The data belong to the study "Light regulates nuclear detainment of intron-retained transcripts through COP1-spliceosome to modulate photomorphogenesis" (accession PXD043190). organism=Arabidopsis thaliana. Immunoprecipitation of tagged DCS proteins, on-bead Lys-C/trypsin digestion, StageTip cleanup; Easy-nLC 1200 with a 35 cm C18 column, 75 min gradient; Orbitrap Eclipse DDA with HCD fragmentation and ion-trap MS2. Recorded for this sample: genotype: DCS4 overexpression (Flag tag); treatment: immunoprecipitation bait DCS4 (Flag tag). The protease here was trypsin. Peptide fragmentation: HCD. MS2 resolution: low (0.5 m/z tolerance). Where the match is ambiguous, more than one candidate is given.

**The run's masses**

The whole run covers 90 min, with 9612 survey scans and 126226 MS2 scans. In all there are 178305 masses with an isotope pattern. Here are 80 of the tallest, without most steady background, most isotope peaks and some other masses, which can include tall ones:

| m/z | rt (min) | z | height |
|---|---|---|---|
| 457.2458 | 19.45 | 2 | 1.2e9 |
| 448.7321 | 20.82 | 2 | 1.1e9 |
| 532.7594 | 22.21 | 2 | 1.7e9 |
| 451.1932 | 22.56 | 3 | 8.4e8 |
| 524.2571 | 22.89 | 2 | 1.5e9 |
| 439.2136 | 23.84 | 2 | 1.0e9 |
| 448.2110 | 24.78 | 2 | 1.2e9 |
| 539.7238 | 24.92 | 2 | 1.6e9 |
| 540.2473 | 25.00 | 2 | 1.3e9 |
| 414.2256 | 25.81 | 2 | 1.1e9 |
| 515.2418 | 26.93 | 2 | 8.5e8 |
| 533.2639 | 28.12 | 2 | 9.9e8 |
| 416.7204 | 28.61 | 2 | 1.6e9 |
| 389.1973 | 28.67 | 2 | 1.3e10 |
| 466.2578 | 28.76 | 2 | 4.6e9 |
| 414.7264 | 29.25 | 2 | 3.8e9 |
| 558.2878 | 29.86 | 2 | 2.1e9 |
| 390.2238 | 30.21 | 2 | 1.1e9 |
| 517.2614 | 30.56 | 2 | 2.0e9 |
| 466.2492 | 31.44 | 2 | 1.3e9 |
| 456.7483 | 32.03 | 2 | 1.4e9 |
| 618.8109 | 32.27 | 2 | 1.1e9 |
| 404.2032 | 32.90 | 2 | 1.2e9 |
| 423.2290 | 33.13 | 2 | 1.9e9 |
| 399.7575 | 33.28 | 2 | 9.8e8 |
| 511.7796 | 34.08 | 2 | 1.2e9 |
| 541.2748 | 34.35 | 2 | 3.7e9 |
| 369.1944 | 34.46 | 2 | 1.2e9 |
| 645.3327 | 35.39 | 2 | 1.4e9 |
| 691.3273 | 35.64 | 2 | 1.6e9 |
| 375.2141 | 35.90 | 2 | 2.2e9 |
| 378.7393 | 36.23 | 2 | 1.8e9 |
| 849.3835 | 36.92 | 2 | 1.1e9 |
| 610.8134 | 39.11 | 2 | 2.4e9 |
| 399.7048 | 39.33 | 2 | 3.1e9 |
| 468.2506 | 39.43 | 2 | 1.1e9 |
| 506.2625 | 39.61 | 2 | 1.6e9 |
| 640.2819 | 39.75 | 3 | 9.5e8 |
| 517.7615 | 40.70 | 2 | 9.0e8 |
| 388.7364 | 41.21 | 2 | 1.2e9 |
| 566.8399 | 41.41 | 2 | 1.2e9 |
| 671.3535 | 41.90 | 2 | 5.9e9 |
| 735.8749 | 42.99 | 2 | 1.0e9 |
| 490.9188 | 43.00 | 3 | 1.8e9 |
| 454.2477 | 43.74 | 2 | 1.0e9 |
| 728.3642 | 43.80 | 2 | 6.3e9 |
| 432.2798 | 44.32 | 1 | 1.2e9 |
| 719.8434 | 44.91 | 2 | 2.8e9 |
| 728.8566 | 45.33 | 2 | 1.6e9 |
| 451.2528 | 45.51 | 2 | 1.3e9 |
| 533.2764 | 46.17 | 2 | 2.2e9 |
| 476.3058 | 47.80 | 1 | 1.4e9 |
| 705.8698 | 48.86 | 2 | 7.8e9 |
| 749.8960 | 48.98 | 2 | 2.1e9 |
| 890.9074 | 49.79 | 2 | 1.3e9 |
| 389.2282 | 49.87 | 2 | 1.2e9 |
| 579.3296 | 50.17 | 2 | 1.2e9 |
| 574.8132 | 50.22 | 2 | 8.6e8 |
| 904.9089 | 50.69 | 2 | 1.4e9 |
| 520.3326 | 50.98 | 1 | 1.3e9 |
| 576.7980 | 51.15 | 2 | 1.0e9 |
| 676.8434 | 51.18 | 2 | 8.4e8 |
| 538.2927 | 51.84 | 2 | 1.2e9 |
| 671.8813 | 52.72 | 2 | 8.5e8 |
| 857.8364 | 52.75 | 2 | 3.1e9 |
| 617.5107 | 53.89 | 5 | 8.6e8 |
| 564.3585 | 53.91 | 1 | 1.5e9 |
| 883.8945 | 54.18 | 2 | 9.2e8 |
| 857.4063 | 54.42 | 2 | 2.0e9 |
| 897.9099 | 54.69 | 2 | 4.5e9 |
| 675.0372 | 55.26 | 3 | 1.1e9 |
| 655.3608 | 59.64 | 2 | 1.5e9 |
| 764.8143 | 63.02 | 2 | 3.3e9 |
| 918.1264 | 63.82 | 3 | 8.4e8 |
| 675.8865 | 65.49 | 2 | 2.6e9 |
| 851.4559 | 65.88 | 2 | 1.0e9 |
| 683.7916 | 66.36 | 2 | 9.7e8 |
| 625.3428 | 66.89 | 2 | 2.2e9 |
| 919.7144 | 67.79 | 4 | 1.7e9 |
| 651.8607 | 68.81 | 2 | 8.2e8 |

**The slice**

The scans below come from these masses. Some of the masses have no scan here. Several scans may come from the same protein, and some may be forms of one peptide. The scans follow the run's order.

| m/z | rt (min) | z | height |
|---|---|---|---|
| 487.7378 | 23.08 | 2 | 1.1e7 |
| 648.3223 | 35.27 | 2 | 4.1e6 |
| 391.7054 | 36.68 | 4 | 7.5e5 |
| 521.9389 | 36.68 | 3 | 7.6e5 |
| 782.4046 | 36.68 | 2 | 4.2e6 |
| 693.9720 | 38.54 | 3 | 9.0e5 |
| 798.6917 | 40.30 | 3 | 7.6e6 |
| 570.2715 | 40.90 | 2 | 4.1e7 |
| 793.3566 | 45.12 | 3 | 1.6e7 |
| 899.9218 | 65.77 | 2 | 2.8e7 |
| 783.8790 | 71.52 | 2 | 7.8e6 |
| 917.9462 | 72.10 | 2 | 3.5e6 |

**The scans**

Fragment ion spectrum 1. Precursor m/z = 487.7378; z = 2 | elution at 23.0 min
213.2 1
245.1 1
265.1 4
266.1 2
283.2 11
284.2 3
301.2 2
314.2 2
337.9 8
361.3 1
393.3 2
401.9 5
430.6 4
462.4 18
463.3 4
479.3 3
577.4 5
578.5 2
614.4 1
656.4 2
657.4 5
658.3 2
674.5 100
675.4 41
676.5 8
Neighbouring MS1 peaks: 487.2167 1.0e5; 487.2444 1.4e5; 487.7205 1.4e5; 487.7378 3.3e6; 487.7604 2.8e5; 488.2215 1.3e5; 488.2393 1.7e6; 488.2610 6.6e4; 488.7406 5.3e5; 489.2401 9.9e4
Fragment annotation: 283.2 b3-H2O | 301.2 b3 | 337.9 y5++ | 361.3 y2 | 401.9 y6++ | 430.6 y7++ | 462.4 y3 | 463.3 y3 iso1 | 577.4 y4 | 578.5 y4 iso1 | 614.4 b6 | 657.4 y5-NH3 | 658.3 y5-NH3 iso1 | 674.5 y5 | 675.4 y5 iso1
Candidates, best first:
1) DGKPDTWR (99%)
From: Probable 2,3-bisphosphoglycerate-independent phosphoglycerate mutase 2 (PGM2, Q9M9K1)

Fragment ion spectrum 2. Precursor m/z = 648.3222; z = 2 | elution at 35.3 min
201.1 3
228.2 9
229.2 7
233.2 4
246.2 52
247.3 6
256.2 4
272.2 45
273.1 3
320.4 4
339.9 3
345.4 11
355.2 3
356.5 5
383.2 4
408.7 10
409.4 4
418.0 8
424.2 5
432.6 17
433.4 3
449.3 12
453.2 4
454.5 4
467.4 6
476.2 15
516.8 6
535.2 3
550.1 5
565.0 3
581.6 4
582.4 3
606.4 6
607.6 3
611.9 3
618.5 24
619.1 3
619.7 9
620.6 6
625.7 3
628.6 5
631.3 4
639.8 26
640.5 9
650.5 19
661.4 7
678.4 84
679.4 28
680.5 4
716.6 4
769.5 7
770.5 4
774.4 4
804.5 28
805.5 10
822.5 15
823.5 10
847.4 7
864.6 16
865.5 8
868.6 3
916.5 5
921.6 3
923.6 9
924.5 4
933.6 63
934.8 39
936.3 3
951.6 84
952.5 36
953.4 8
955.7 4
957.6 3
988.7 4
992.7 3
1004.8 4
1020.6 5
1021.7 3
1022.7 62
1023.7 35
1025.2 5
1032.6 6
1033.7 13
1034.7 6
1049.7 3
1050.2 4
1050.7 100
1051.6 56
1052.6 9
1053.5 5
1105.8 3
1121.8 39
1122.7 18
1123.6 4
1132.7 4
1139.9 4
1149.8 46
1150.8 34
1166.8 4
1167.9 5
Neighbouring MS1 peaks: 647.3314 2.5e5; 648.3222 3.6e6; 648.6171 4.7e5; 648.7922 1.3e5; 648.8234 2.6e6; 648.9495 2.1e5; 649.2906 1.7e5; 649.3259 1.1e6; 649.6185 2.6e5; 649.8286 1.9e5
Fragment annotation: 246.2 y2 | 320.4 b2 | 345.4 y3 | 449.3 b3 | 618.5 y5 | 650.5 a5 | 661.4 b5-NH3 | 678.4 b5 | 679.4 b5 iso1 | 864.6 b6 | 865.5 b6 iso1 | 923.6 a7 | 933.6 b7-H2O | 951.6 b7 | 952.5 b7 iso1 | 1032.6 b8-H2O | 1033.7 b8-NH3 | 1034.7 b8-NH3 iso1 | 1050.7 b8 | 1051.6 b8 iso1 | 1132.7 b9-NH3 | 1149.8 b9 | 1150.8 b9 iso1
Candidates, best first:
1) RYENDWSVVK (99%)
From: Probable 2,3-bisphosphoglycerate-independent phosphoglycerate mutase 2 (PGM2, Q9M9K1)

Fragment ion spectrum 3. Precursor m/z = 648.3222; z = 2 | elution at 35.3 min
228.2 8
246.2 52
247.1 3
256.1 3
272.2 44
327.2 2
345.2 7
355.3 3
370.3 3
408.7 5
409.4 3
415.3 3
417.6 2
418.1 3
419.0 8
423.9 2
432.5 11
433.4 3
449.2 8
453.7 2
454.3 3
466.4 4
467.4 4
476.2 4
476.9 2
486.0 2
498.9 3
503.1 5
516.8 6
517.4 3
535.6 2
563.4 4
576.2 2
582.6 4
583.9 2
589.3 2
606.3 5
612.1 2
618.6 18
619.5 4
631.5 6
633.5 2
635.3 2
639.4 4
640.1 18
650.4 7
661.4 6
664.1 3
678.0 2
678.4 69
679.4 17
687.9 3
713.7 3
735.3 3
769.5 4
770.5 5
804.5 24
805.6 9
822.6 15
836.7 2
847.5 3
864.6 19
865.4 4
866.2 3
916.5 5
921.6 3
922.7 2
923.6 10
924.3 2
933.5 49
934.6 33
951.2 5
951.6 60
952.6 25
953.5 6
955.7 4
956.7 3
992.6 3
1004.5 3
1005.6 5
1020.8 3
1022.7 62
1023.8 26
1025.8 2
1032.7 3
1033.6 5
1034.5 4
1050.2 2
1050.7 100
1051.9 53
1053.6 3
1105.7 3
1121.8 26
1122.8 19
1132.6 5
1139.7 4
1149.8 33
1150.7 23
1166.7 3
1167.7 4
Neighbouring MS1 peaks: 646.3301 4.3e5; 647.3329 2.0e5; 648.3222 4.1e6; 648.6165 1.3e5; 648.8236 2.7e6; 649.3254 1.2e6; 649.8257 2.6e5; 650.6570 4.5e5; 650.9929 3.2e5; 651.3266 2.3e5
Same precursor as scan 2 and at about the same time. The peaks in common include that scan's b5, b6, b7, b8, b9, y2 and y5.
Fragment annotation: 228.2 y2-H2O | 246.2 y2 | 432.5 y4 | 433.4 y4 iso1 | 563.4 b4 | 618.6 y5 | 619.5 y5 iso1 | 661.4 b5-NH3 | 678.4 b5 | 679.4 b5 iso1 | 864.6 b6 | 865.4 b6 iso1 | 923.6 a7 | 933.5 b7-H2O | 934.6 b7-H2O iso1 | 951.6 b7 | 952.6 b7 iso1 | 1032.7 b8-H2O | 1033.6 b8-NH3 | 1034.5 b8-NH3 iso1 | 1050.7 b8 | 1051.9 b8 iso1 | 1121.8 y9-H2O or a9 | 1132.6 b9-NH3 | 1139.7 y9 | 1149.8 b9 | 1150.7 b9 iso1
Candidates, best first:
1) RYENDWSVVK (99%)
From: Probable 2,3-bisphosphoglycerate-independent phosphoglycerate mutase 2 (PGM2, Q9M9K1)

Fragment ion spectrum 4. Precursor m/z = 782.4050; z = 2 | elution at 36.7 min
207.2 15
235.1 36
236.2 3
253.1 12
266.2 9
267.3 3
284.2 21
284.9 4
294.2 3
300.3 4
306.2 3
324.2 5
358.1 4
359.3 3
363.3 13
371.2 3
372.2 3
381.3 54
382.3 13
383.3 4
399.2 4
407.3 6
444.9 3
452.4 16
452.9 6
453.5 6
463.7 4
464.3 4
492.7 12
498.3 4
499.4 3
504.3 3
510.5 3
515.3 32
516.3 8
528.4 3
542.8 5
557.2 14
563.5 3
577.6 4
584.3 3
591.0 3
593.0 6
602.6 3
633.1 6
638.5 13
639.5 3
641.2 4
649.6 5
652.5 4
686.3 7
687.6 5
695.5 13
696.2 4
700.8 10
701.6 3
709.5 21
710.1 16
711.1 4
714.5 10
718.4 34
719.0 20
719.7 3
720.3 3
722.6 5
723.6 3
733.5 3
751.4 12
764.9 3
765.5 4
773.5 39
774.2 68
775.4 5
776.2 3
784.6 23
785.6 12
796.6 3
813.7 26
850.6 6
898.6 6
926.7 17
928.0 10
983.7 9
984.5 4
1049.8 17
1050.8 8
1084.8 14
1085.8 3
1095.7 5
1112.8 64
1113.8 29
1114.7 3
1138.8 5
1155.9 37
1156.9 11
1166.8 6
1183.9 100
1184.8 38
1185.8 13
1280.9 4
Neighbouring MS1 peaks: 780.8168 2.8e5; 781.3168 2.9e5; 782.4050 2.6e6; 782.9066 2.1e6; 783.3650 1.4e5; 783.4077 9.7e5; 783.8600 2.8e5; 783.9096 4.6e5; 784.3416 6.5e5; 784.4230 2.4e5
Fragment annotation: 284.2 y2 | 363.3 y3-H2O | 381.3 y3 | 382.3 y3 iso1 | 452.4 y4 | 492.7 b9++ | 498.3 b4-NH3 | 515.3 b4 | 516.3 b4 iso1 | 557.2 b10++ | 563.5 y5-H2O | 638.5 y6 | 639.5 y6 iso1 | 714.5 b6 | 733.5 y7-H2O | 751.4 y7 | 773.5 parent-H2O++ | 796.6 b7-NH3 | 813.7 b7 | 850.6 y8 | 926.7 b8 | 983.7 b9 | 984.5 b9 iso1 | 1049.8 y10 | 1050.8 y10 iso1 | 1095.7 b10-NH3 | 1112.8 b10 | 1113.8 b10 iso1 | 1166.8 b11-NH3 | 1183.9 b11 | 1184.8 b11 iso1 | 1280.9 b12
Candidates, best first:
1) RGWDAQVLGEAPHK (99%)
From: Probable 2,3-bisphosphoglycerate-independent phosphoglycerate mutase 2 (PGM2, Q9M9K1) (or a close relative)

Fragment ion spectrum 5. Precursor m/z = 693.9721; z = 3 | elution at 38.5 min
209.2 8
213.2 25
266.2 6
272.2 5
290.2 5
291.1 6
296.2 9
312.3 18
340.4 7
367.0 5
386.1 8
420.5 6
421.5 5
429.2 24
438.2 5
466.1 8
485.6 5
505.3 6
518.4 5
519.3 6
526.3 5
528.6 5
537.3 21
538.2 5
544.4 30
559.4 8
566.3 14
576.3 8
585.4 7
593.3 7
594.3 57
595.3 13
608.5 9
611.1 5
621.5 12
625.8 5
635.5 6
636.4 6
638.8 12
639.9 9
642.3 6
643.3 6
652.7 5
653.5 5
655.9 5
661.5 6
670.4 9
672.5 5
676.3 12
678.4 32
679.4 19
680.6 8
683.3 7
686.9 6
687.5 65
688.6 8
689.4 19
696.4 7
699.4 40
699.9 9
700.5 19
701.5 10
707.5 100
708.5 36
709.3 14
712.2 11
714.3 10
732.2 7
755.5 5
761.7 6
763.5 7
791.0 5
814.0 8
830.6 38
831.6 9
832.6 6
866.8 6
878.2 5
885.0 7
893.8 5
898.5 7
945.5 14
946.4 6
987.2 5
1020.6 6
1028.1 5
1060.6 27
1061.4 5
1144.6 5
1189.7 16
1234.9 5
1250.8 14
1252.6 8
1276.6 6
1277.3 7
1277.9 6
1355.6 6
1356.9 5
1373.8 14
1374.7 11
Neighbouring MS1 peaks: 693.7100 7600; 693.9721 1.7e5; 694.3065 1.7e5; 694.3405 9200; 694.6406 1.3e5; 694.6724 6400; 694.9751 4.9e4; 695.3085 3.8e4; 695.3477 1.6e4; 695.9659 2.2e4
Fragment annotation: 209.2 b2 | 213.2 y2 | 266.2 b3 | 312.3 y3 | 438.2 b5 | 528.6 y5 | 537.3 b6 | 538.2 b6 iso1 | 559.4 b12-H2O++ | 594.3 b7 | 638.8 y12++ | 642.3 y6 | 678.4 y13-H2O++ | 687.5 y13++ | 689.4 b8-H2O | 699.4 y7 | 707.5 b8 | 708.5 b8 iso1 | 830.6 y8 | 831.6 y8 iso1 | 885.0 b18++ | 945.5 y9 | 946.4 y9 iso1 | 1020.6 b11 | 1060.6 y10 | 1061.4 y10 iso1 | 1189.7 y11 | 1250.8 b13 | 1276.6 y12 | 1373.8 y13 | 1374.7 y13 iso1
Candidates, best first:
1) AHGTAVGLPSEDDMGNSEVGH (99%)
From: Probable 2,3-bisphosphoglycerate-independent phosphoglycerate mutase 2 (PGM2, Q9M9K1) (or a close relative)

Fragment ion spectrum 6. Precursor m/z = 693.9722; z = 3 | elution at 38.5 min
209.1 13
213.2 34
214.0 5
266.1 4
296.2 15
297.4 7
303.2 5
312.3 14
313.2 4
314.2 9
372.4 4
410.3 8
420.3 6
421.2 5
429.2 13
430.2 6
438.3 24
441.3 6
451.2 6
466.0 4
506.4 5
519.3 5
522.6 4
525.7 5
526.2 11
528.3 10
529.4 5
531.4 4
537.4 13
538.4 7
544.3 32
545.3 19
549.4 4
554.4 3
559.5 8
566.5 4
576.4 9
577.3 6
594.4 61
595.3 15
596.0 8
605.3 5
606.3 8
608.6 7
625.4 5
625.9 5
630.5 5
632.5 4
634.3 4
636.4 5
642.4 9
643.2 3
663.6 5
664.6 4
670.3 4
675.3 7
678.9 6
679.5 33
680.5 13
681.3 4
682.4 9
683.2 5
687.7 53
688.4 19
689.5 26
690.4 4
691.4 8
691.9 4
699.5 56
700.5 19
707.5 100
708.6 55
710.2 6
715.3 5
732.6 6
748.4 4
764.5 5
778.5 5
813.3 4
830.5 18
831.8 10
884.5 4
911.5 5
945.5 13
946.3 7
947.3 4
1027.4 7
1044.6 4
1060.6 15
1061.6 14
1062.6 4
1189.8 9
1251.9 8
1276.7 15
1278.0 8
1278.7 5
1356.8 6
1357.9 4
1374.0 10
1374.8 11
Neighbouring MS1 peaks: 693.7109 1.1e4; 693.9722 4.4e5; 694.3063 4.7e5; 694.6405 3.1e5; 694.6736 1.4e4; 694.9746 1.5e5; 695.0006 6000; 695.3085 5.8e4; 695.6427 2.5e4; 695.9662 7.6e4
The same precursor as scan 5 and at about the same time. Recurring here: scan 5's y5, y6, y7, y8, y9, y10, y12 and y13++.
Fragment annotation: 209.1 b2 | 213.2 y2 | 266.1 b3 | 312.3 y3 | 420.3 b5-H2O | 438.3 b5 | 441.3 y4 | 528.3 y5 | 537.4 b6 | 576.4 b7-H2O | 594.4 b7 | 625.9 b13++ | 642.4 y6 | 679.5 a8 | 682.4 y7-NH3 or b14-H2O++ | 687.7 y13++ | 689.5 b8-H2O | 690.4 b8-H2O iso1 | 691.4 b14++ | 699.5 y7 | 700.5 y7 iso1 | 707.5 b8 | 708.6 b8 iso1 | 830.5 y8 | 945.5 y9 | 1060.6 y10 | 1276.7 y12
Candidates, best first:
1) AHGTAVGLPSEDDMGNSEVGH (99%)
From: Probable 2,3-bisphosphoglycerate-independent phosphoglycerate mutase 2 (PGM2, Q9M9K1) (or a close relative)

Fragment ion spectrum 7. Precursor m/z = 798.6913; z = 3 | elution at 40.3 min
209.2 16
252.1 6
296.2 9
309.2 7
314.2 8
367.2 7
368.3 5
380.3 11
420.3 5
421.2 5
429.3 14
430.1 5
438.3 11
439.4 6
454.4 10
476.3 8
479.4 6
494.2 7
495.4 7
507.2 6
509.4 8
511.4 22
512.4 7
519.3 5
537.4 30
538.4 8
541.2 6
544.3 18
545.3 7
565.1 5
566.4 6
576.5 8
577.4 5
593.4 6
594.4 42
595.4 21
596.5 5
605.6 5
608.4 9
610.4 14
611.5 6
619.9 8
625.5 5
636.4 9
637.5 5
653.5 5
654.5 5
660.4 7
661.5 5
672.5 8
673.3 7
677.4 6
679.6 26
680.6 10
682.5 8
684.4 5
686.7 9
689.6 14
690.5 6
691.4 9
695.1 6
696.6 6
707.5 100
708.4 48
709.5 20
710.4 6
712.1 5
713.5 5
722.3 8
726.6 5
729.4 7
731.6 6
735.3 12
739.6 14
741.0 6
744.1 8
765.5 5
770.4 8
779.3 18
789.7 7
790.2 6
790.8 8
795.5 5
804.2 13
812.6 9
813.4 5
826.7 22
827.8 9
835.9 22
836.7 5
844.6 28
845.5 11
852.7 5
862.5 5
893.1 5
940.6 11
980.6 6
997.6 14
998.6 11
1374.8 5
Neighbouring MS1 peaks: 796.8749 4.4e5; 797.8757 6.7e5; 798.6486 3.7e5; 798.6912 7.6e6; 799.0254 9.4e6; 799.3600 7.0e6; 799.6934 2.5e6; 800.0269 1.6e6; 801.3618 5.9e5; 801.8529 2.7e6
Against scan 6, this peptide measures about 314.16 Da heavier. Shared peaks include scan 6's b2, b5, b6, b7 and b8. Moved by the same mass, divided by the ion's charge: that scan's y10 to 1374.8 (y13 here), y13++ to 844.6 (y16++ here).
Fragment annotation: 209.2 b2 | 420.3 b5-H2O | 438.3 b5 | 454.4 y4 | 511.4 y5 | 512.4 y5 iso1 | 537.4 b6 | 538.4 b6 iso1 | 566.4 a7 | 593.4 y6-NH3 | 594.4 b7 | 595.4 b7 iso1 | 610.4 y6 | 611.5 y6 iso1 | 707.5 b8 | 708.4 b8 iso1 | 739.6 y7 | 844.6 y16++ | 940.6 y9 | 980.6 y10-NH3 | 997.6 y10 | 998.6 y10 iso1 | 1374.8 y13
Candidates, best first:
1) AHGTAVGLPSEDDM(ox)GNSEVGHNAL (99%)
From: Probable 2,3-bisphosphoglycerate-independent phosphoglycerate mutase 2 (PGM2, Q9M9K1) (or a close relative)

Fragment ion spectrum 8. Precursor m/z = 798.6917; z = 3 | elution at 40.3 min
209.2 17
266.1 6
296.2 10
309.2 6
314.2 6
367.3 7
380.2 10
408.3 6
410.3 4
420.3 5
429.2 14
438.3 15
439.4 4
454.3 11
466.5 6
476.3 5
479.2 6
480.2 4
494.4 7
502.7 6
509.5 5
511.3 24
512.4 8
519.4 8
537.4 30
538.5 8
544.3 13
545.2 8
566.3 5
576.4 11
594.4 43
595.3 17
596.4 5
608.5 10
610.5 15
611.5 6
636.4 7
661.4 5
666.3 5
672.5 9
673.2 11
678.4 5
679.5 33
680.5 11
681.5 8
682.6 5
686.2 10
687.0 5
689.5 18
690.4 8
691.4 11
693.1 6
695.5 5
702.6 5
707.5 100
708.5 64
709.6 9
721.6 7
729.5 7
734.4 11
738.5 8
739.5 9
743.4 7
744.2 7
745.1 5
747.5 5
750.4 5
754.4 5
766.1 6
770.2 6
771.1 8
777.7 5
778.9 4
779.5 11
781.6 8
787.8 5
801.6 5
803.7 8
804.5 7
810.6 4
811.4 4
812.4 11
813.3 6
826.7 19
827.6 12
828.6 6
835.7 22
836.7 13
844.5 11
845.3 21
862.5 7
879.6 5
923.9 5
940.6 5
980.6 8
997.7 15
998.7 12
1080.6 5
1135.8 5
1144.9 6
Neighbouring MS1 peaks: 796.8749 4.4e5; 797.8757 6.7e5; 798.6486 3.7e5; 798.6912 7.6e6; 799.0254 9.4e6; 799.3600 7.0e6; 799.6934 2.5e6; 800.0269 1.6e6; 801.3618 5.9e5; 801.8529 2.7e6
Same precursor as scan 7 and at about the same time. Recurring here: scan 7's b8, y4, y5, y6, y7, y9, y10 and y16++.
Fragment annotation: 209.2 b2 | 367.3 b4 | 420.3 b5-H2O | 438.3 b5 | 439.4 b5 iso1 | 454.3 y4 | 494.4 y5-NH3 | 511.3 y5 | 512.4 y5 iso1 | 537.4 b6 | 538.5 b6 iso1 | 576.4 b7-H2O | 594.4 b7 | 595.3 b7 iso1 | 610.5 y6 | 611.5 y6 iso1 | 679.5 a8 or y13-NH3++ | 689.5 b8-H2O | 690.4 b8-H2O iso1 | 707.5 b8 | 739.5 y7 | 826.7 y8 | 827.6 y8 iso1 | 844.5 y16++ | 940.6 y9 | 997.7 y10 | 1135.8 b12
Candidates, best first:
1) AHGTAVGLPSEDDM(ox)GNSEVGHNAL (99%)
From: Probable 2,3-bisphosphoglycerate-independent phosphoglycerate mutase 2 (PGM2, Q9M9K1) (or a close relative)

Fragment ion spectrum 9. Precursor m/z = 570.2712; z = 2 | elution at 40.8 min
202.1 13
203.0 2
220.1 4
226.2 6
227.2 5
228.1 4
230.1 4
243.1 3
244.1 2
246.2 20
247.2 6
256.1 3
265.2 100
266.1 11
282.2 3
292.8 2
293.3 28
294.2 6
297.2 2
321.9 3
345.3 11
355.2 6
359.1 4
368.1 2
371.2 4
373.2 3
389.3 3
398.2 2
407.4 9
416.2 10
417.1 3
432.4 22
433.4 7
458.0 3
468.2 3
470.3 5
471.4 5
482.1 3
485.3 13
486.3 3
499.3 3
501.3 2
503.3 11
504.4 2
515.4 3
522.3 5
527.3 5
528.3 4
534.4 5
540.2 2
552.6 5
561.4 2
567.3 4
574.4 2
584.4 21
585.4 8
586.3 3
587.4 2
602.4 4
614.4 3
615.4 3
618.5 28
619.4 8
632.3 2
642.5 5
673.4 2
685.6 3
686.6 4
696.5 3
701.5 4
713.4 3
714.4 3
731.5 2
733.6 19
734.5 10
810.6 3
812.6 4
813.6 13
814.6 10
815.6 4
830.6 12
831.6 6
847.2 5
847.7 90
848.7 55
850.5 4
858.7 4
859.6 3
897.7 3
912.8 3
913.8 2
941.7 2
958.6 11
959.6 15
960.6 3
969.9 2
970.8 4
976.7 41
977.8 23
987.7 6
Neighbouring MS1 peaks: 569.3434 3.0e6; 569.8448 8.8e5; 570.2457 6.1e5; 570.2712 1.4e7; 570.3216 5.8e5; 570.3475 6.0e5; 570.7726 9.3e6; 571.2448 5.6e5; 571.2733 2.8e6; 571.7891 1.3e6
Compared with scan 2, this peptide measures about 156.10 Da lighter. The peaks in common include scan 2's y2, y3 and y5. Moved by the same mass: scan 2's b3 to 293.3 (b2 here), b5 to 522.3 (b4 here).
Fragment annotation: 246.2 y2 | 265.2 a2 | 293.3 b2 | 345.3 y3 | 389.3 b3-H2O | 407.4 b3 | 432.4 y4 | 433.4 y4 iso1 | 522.3 b4 | 618.5 y5 | 619.4 y5 iso1 | 733.6 y6 | 734.5 y6 iso1 | 830.6 y7-NH3 | 831.6 y7-NH3 iso1 | 847.7 y7 | 848.7 y7 iso1 | 958.6 y8-H2O | 959.6 y8-NH3 | 960.6 y8-NH3 iso1 | 976.7 y8 | 977.8 y8 iso1
Candidates, best first:
1) YENDWSVVK (99%)
From: Probable 2,3-bisphosphoglycerate-independent phosphoglycerate mutase 2 (PGM2, Q9M9K1)

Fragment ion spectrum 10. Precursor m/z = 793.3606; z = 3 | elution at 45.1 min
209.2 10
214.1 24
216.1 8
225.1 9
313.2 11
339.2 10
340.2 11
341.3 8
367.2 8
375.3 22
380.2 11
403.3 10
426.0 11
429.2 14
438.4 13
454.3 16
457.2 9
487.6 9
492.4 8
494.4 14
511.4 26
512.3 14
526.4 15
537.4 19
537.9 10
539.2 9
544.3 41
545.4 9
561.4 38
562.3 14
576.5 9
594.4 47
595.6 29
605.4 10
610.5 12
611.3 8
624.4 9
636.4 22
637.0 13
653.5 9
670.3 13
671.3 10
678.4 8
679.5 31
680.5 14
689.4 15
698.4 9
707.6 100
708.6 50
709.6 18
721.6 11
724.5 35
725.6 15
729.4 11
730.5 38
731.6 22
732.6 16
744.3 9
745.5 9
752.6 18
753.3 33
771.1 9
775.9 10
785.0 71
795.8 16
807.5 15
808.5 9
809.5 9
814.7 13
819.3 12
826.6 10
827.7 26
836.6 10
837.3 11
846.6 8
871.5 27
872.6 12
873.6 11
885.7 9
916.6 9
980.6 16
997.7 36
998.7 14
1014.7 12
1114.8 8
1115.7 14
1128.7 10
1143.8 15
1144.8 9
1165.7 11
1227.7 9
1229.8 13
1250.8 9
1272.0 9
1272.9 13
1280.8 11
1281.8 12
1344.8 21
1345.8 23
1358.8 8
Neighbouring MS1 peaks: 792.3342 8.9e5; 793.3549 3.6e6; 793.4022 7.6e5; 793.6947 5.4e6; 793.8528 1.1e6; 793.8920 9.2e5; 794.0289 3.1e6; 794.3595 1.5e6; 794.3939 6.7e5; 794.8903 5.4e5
Compared with scan 7, this peptide measures about 15.99 Da lighter. The peaks in common include that scan's b5, b6, b7, b8, y4, y5, y6 and y10. Shifted by that mass, divided by the ion's charge: scan 7's y13 to 1358.8, y16++ to 836.6.
Fragment annotation: 209.2 b2 | 367.2 b4 | 438.4 b5 | 454.3 y4 | 511.4 y5 | 537.4 b6 | 576.5 b7-H2O | 594.4 b7 | 610.5 y6 | 679.5 a8 or y13++ | 707.6 b8 | 708.6 b8 iso1 | 826.6 y8 | 836.6 y16++ | 980.6 y10-NH3 | 997.7 y10 | 998.7 y10 iso1 | 1128.7 y11 | 1250.8 b13 | 1358.8 y13
Candidates, best first:
1) AHGTAVGLPSEDDMGNSEVGHNAL (99%)
From: Probable 2,3-bisphosphoglycerate-independent phosphoglycerate mutase 2 (PGM2, Q9M9K1) (or a close relative)

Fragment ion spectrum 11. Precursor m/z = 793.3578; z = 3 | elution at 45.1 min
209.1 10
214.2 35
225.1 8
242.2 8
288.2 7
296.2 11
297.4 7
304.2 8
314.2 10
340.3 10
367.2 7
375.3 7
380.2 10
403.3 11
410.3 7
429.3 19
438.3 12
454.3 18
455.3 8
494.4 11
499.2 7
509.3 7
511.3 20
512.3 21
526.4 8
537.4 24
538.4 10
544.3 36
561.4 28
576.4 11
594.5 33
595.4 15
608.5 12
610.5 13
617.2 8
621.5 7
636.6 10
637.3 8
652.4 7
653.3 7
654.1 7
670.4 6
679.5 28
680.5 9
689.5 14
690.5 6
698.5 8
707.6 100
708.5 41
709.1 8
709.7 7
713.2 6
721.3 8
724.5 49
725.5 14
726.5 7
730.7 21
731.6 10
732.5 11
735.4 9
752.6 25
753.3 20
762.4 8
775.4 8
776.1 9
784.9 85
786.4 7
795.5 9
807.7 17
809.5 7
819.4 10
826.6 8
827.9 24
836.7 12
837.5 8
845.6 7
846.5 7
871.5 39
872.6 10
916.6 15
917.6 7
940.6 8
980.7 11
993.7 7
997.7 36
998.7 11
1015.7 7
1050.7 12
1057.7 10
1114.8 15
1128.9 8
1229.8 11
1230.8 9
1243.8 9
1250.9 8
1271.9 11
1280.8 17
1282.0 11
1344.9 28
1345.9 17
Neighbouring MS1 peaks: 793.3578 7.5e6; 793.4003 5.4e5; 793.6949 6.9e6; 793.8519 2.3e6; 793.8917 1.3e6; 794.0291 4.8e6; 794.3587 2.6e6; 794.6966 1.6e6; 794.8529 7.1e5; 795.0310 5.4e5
Same precursor as scan 10 and at about the same time. Recurring here: scan 10's b8, b13, y4, y5, y6, y8, y10 and y16++.
Fragment annotation: 209.1 b2 | 367.2 b4 | 410.3 a5 | 438.3 b5 | 454.3 y4 | 494.4 y5-NH3 | 511.3 y5 | 537.4 b6 | 538.4 b6 iso1 | 576.4 b7-H2O | 594.5 b7 | 595.4 b7 iso1 | 610.5 y6 | 689.5 b8-H2O | 690.5 b8-H2O iso1 | 707.6 b8 | 708.5 b8 iso1 | 809.5 y8-NH3 | 826.6 y8 | 836.7 y16++ | 940.6 y9 | 997.7 y10 | 998.7 y10 iso1 | 1243.8 y12 | 1250.9 b13
Candidates, best first:
1) AHGTAVGLPSEDDMGNSEVGHNAL (99%)
From: Probable 2,3-bisphosphoglycerate-independent phosphoglycerate mutase 2 (PGM2, Q9M9K1) (or a close relative)

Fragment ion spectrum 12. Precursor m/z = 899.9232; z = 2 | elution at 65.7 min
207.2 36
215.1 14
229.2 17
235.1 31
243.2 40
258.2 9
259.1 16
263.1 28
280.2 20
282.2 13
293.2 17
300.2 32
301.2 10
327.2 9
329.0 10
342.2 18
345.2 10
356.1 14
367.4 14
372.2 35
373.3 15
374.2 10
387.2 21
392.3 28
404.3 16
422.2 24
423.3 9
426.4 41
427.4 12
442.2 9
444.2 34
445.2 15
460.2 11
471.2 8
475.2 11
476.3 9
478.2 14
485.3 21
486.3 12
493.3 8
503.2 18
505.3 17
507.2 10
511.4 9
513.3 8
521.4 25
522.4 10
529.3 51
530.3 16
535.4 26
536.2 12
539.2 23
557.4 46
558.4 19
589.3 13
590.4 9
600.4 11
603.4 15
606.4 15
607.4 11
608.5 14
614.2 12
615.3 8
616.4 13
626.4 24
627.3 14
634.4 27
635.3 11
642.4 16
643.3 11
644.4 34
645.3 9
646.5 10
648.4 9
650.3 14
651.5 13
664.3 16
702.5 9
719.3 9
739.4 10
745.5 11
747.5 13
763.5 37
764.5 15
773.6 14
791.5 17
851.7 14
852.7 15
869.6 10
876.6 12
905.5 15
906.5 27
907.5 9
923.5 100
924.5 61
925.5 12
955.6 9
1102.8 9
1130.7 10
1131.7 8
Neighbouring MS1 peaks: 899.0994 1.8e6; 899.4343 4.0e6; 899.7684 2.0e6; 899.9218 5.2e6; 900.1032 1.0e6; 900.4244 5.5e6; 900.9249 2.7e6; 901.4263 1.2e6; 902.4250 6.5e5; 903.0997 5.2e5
Fragment annotation: 215.1 a2 | 243.2 b2 | 263.1 y2-NH3 | 280.2 y2 | 372.2 b3 | 535.4 b4 | 536.2 b4 iso1 | 616.4 b5-H2O | 634.4 b5 | 635.3 b5 iso1 | 739.4 y7 | 763.5 b6 | 764.5 b6 iso1 | 876.6 b7 | 923.5 y9 | 924.5 y9 iso1
Candidates, best first:
1) LEEYVEIPSDSGISFN (99%)
From: Probable 2,3-bisphosphoglycerate-independent phosphoglycerate mutase 2 (PGM2, Q9M9K1) (or a close relative)

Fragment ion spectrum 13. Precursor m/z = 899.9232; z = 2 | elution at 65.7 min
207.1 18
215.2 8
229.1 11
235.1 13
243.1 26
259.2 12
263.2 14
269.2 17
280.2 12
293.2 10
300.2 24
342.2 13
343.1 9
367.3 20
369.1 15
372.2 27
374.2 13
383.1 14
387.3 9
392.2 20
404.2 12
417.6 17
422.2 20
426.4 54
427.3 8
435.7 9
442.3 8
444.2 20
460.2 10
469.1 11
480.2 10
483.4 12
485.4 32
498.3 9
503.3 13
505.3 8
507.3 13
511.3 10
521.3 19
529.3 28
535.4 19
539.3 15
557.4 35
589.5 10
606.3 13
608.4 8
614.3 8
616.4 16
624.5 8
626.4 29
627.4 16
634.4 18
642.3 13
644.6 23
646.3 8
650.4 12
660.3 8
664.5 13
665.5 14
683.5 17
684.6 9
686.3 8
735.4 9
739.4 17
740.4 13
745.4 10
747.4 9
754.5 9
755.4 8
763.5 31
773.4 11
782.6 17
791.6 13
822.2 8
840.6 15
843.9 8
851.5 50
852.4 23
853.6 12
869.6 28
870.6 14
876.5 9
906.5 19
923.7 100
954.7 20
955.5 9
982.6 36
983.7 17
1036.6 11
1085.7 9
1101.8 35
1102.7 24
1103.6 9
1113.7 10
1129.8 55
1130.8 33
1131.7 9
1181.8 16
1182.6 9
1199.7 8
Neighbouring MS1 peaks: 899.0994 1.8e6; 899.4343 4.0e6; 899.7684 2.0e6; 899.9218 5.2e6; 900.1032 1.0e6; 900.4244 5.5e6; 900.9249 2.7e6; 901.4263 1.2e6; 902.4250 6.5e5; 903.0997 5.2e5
The same precursor as scan 12 and at about the same time. The peaks in common include that scan's b3, b4, b5, b6, b7, y2, y7 and y9.
Fragment annotation: 215.2 a2 | 243.1 b2 | 280.2 y2 | 367.3 y3 | 372.2 b3 | 480.2 y4 | 507.3 a4 | 535.4 b4 | 606.3 a5 or y6-H2O | 616.4 b5-H2O | 624.5 y6 | 634.4 b5 | 735.4 a6 | 739.4 y7 | 745.4 b6-H2O | 763.5 b6 | 876.5 b7 | 923.7 y9 | 1036.6 y10
Candidates, best first:
1) LEEYVEIPSDSGISFN (99%)
From: Probable 2,3-bisphosphoglycerate-independent phosphoglycerate mutase 2 (PGM2, Q9M9K1) (or a close relative)

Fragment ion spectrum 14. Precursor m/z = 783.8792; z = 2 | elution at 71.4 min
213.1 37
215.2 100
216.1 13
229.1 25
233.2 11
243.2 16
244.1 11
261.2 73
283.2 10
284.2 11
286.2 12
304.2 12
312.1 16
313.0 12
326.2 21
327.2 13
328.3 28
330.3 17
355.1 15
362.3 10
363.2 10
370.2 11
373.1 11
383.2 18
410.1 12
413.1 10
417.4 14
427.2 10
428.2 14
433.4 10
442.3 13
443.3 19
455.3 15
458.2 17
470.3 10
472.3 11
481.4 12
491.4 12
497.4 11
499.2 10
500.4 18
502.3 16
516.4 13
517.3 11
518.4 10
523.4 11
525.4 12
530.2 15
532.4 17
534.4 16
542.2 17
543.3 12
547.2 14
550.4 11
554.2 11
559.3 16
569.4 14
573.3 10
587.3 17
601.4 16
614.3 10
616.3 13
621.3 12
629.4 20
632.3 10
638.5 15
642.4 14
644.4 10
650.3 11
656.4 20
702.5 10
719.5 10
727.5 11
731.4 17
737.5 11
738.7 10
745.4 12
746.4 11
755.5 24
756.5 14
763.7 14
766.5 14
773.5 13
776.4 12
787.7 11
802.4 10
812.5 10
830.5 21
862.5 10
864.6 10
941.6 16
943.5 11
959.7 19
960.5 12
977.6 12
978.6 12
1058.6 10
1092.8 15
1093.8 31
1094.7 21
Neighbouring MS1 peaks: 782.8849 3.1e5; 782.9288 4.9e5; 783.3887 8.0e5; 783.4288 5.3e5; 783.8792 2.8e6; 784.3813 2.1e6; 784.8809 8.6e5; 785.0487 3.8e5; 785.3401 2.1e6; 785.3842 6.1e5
Fragment annotation: 215.2 b2 | 243.2 y2-H2O | 261.2 y2 | 328.3 b3 | 362.3 y3 | 443.3 b4 | 472.3 a5 | 491.4 y4 | 500.4 b5 | 559.3 a6 | 569.4 b6-H2O | 587.3 b6 | 737.5 y6 | 755.5 b8-H2O | 756.5 b8-H2O iso1 | 773.5 b8 | 830.5 b9 | 977.6 b10 | 1058.6 b11-H2O
Candidates, best first:
1) DVLDGSSVGFVETLE (99%)
From: Probable 2,3-bisphosphoglycerate-independent phosphoglycerate mutase 2 (PGM2, Q9M9K1) (or a close relative)

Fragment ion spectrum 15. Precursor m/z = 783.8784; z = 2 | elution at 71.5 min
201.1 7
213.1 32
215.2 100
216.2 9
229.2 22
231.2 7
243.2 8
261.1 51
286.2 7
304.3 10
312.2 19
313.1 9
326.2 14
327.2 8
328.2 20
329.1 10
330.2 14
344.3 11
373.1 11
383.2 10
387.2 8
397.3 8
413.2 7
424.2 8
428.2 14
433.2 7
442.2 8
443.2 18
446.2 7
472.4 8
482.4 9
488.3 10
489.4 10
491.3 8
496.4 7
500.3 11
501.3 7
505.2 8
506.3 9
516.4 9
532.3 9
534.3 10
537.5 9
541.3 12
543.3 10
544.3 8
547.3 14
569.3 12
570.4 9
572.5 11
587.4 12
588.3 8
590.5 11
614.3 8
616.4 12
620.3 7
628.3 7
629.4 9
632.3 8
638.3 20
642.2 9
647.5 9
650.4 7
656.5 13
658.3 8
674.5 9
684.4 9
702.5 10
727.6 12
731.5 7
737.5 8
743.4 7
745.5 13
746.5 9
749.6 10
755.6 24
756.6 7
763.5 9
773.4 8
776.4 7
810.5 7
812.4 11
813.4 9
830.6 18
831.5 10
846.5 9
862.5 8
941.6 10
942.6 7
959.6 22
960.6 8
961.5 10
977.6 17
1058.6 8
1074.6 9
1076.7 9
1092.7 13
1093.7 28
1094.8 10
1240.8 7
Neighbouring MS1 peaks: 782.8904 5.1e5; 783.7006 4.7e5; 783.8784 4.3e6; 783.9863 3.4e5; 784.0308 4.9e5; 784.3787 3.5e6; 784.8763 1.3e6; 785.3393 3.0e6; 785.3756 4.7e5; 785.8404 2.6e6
Same precursor as scan 14 and at about the same time. The peaks in common include that scan's b5, b6, b8, b9, b10, y2, y4 and y6.
Fragment annotation: 215.2 b2 | 243.2 y2-H2O | 261.1 y2 | 328.2 b3 | 443.2 b4 | 472.4 a5 | 482.4 b5-H2O | 491.3 y4 | 500.3 b5 | 569.3 b6-H2O | 587.4 b6 | 590.5 y5 | 674.5 b7 | 737.5 y6 | 773.4 b8 | 776.4 y7-H2O | 812.4 b9-H2O | 830.6 b9 | 831.5 b9 iso1 | 959.6 b10-H2O | 960.6 b10-H2O iso1 | 977.6 b10 | 1058.6 b11-H2O | 1076.7 b11
Candidates, best first:
1) DVLDGSSVGFVETLE (99%)
From: Probable 2,3-bisphosphoglycerate-independent phosphoglycerate mutase 2 (PGM2, Q9M9K1) (or a close relative)

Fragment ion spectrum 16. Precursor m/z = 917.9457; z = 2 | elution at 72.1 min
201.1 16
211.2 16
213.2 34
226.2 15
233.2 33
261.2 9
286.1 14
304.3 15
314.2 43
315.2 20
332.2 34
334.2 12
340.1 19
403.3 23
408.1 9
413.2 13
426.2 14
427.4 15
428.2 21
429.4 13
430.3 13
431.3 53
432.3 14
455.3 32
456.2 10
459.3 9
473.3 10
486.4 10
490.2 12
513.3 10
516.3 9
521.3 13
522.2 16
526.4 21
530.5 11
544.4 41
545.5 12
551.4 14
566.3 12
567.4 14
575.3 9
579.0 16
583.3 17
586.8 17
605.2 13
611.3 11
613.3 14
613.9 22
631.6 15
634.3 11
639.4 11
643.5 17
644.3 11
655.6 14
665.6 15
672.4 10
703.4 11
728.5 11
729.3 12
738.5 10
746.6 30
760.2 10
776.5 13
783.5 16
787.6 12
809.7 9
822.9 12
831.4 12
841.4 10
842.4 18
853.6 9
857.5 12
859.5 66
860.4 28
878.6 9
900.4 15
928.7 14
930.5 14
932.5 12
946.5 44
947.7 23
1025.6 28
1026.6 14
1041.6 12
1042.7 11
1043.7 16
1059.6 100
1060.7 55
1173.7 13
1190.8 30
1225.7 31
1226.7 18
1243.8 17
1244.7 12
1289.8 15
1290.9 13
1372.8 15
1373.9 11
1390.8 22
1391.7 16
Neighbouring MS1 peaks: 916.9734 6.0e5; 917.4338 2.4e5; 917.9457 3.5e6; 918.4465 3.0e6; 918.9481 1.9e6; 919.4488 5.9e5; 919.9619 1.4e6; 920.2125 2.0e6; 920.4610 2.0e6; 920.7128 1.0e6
Fragment annotation: 201.1 b2 | 233.2 y2 | 426.2 b5 | 427.4 y4-H2O | 522.2 b6-H2O | 655.6 b7 | 776.5 y7 | 783.5 b8 | 946.5 b9 | 947.7 b9 iso1 | 1041.6 b10-H2O | 1059.6 b10 | 1060.7 b10 iso1 | 1225.7 b12-H2O | 1243.8 b12 | 1244.7 b12 iso1 | 1372.8 b13-H2O | 1373.9 b13-H2O iso1 | 1390.8 b13 | 1391.7 b13 iso1
Candidates, best first:
1) AEPGANDQYLPSFVIVD (98%)
From: Probable 2,3-bisphosphoglycerate-independent phosphoglycerate mutase 2 (PGM2, Q9M9K1)

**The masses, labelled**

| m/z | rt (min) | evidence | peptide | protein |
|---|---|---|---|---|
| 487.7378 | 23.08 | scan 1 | DGKPDTWR | PGM2 |
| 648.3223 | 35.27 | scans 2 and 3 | RYENDWSVVK | PGM2 |
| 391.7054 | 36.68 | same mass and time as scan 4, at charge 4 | RGWDAQVLGEAPHK | PGM2 (or a close relative) |
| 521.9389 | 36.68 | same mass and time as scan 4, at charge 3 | RGWDAQVLGEAPHK | PGM2 (or a close relative) |
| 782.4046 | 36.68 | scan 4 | RGWDAQVLGEAPHK | PGM2 (or a close relative) |
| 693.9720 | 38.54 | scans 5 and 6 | AHGTAVGLPSEDDMGNSEVGH | PGM2 (or a close relative) |
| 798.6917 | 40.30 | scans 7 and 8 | AHGTAVGLPSEDDM(ox)GNSEVGHNAL | PGM2 (or a close relative) |
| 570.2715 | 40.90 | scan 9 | YENDWSVVK | PGM2 |
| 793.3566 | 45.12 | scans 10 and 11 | AHGTAVGLPSEDDMGNSEVGHNAL | PGM2 (or a close relative) |
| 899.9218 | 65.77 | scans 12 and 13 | LEEYVEIPSDSGISFN | PGM2 (or a close relative) |
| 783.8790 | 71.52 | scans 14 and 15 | DVLDGSSVGFVETLE | PGM2 (or a close relative) |
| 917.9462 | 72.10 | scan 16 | AEPGANDQYLPSFVIVD | PGM2 |

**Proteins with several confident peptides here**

- Scans 1, 2, 3, 4, 5, 6, 7, 8, 9, 10, 11, 12, 13, 14, 15 and 16: 9 peptides of Probable 2,3-bisphosphoglycerate-independent phosphoglycerate mutase 2 (PGM2, Q9M9K1). These scans cover residues 55-62, 66-89, 172-186, 214-237, 250-266 and 382-397 of its 560 residues. 5 of the peptides could also come from a close relative.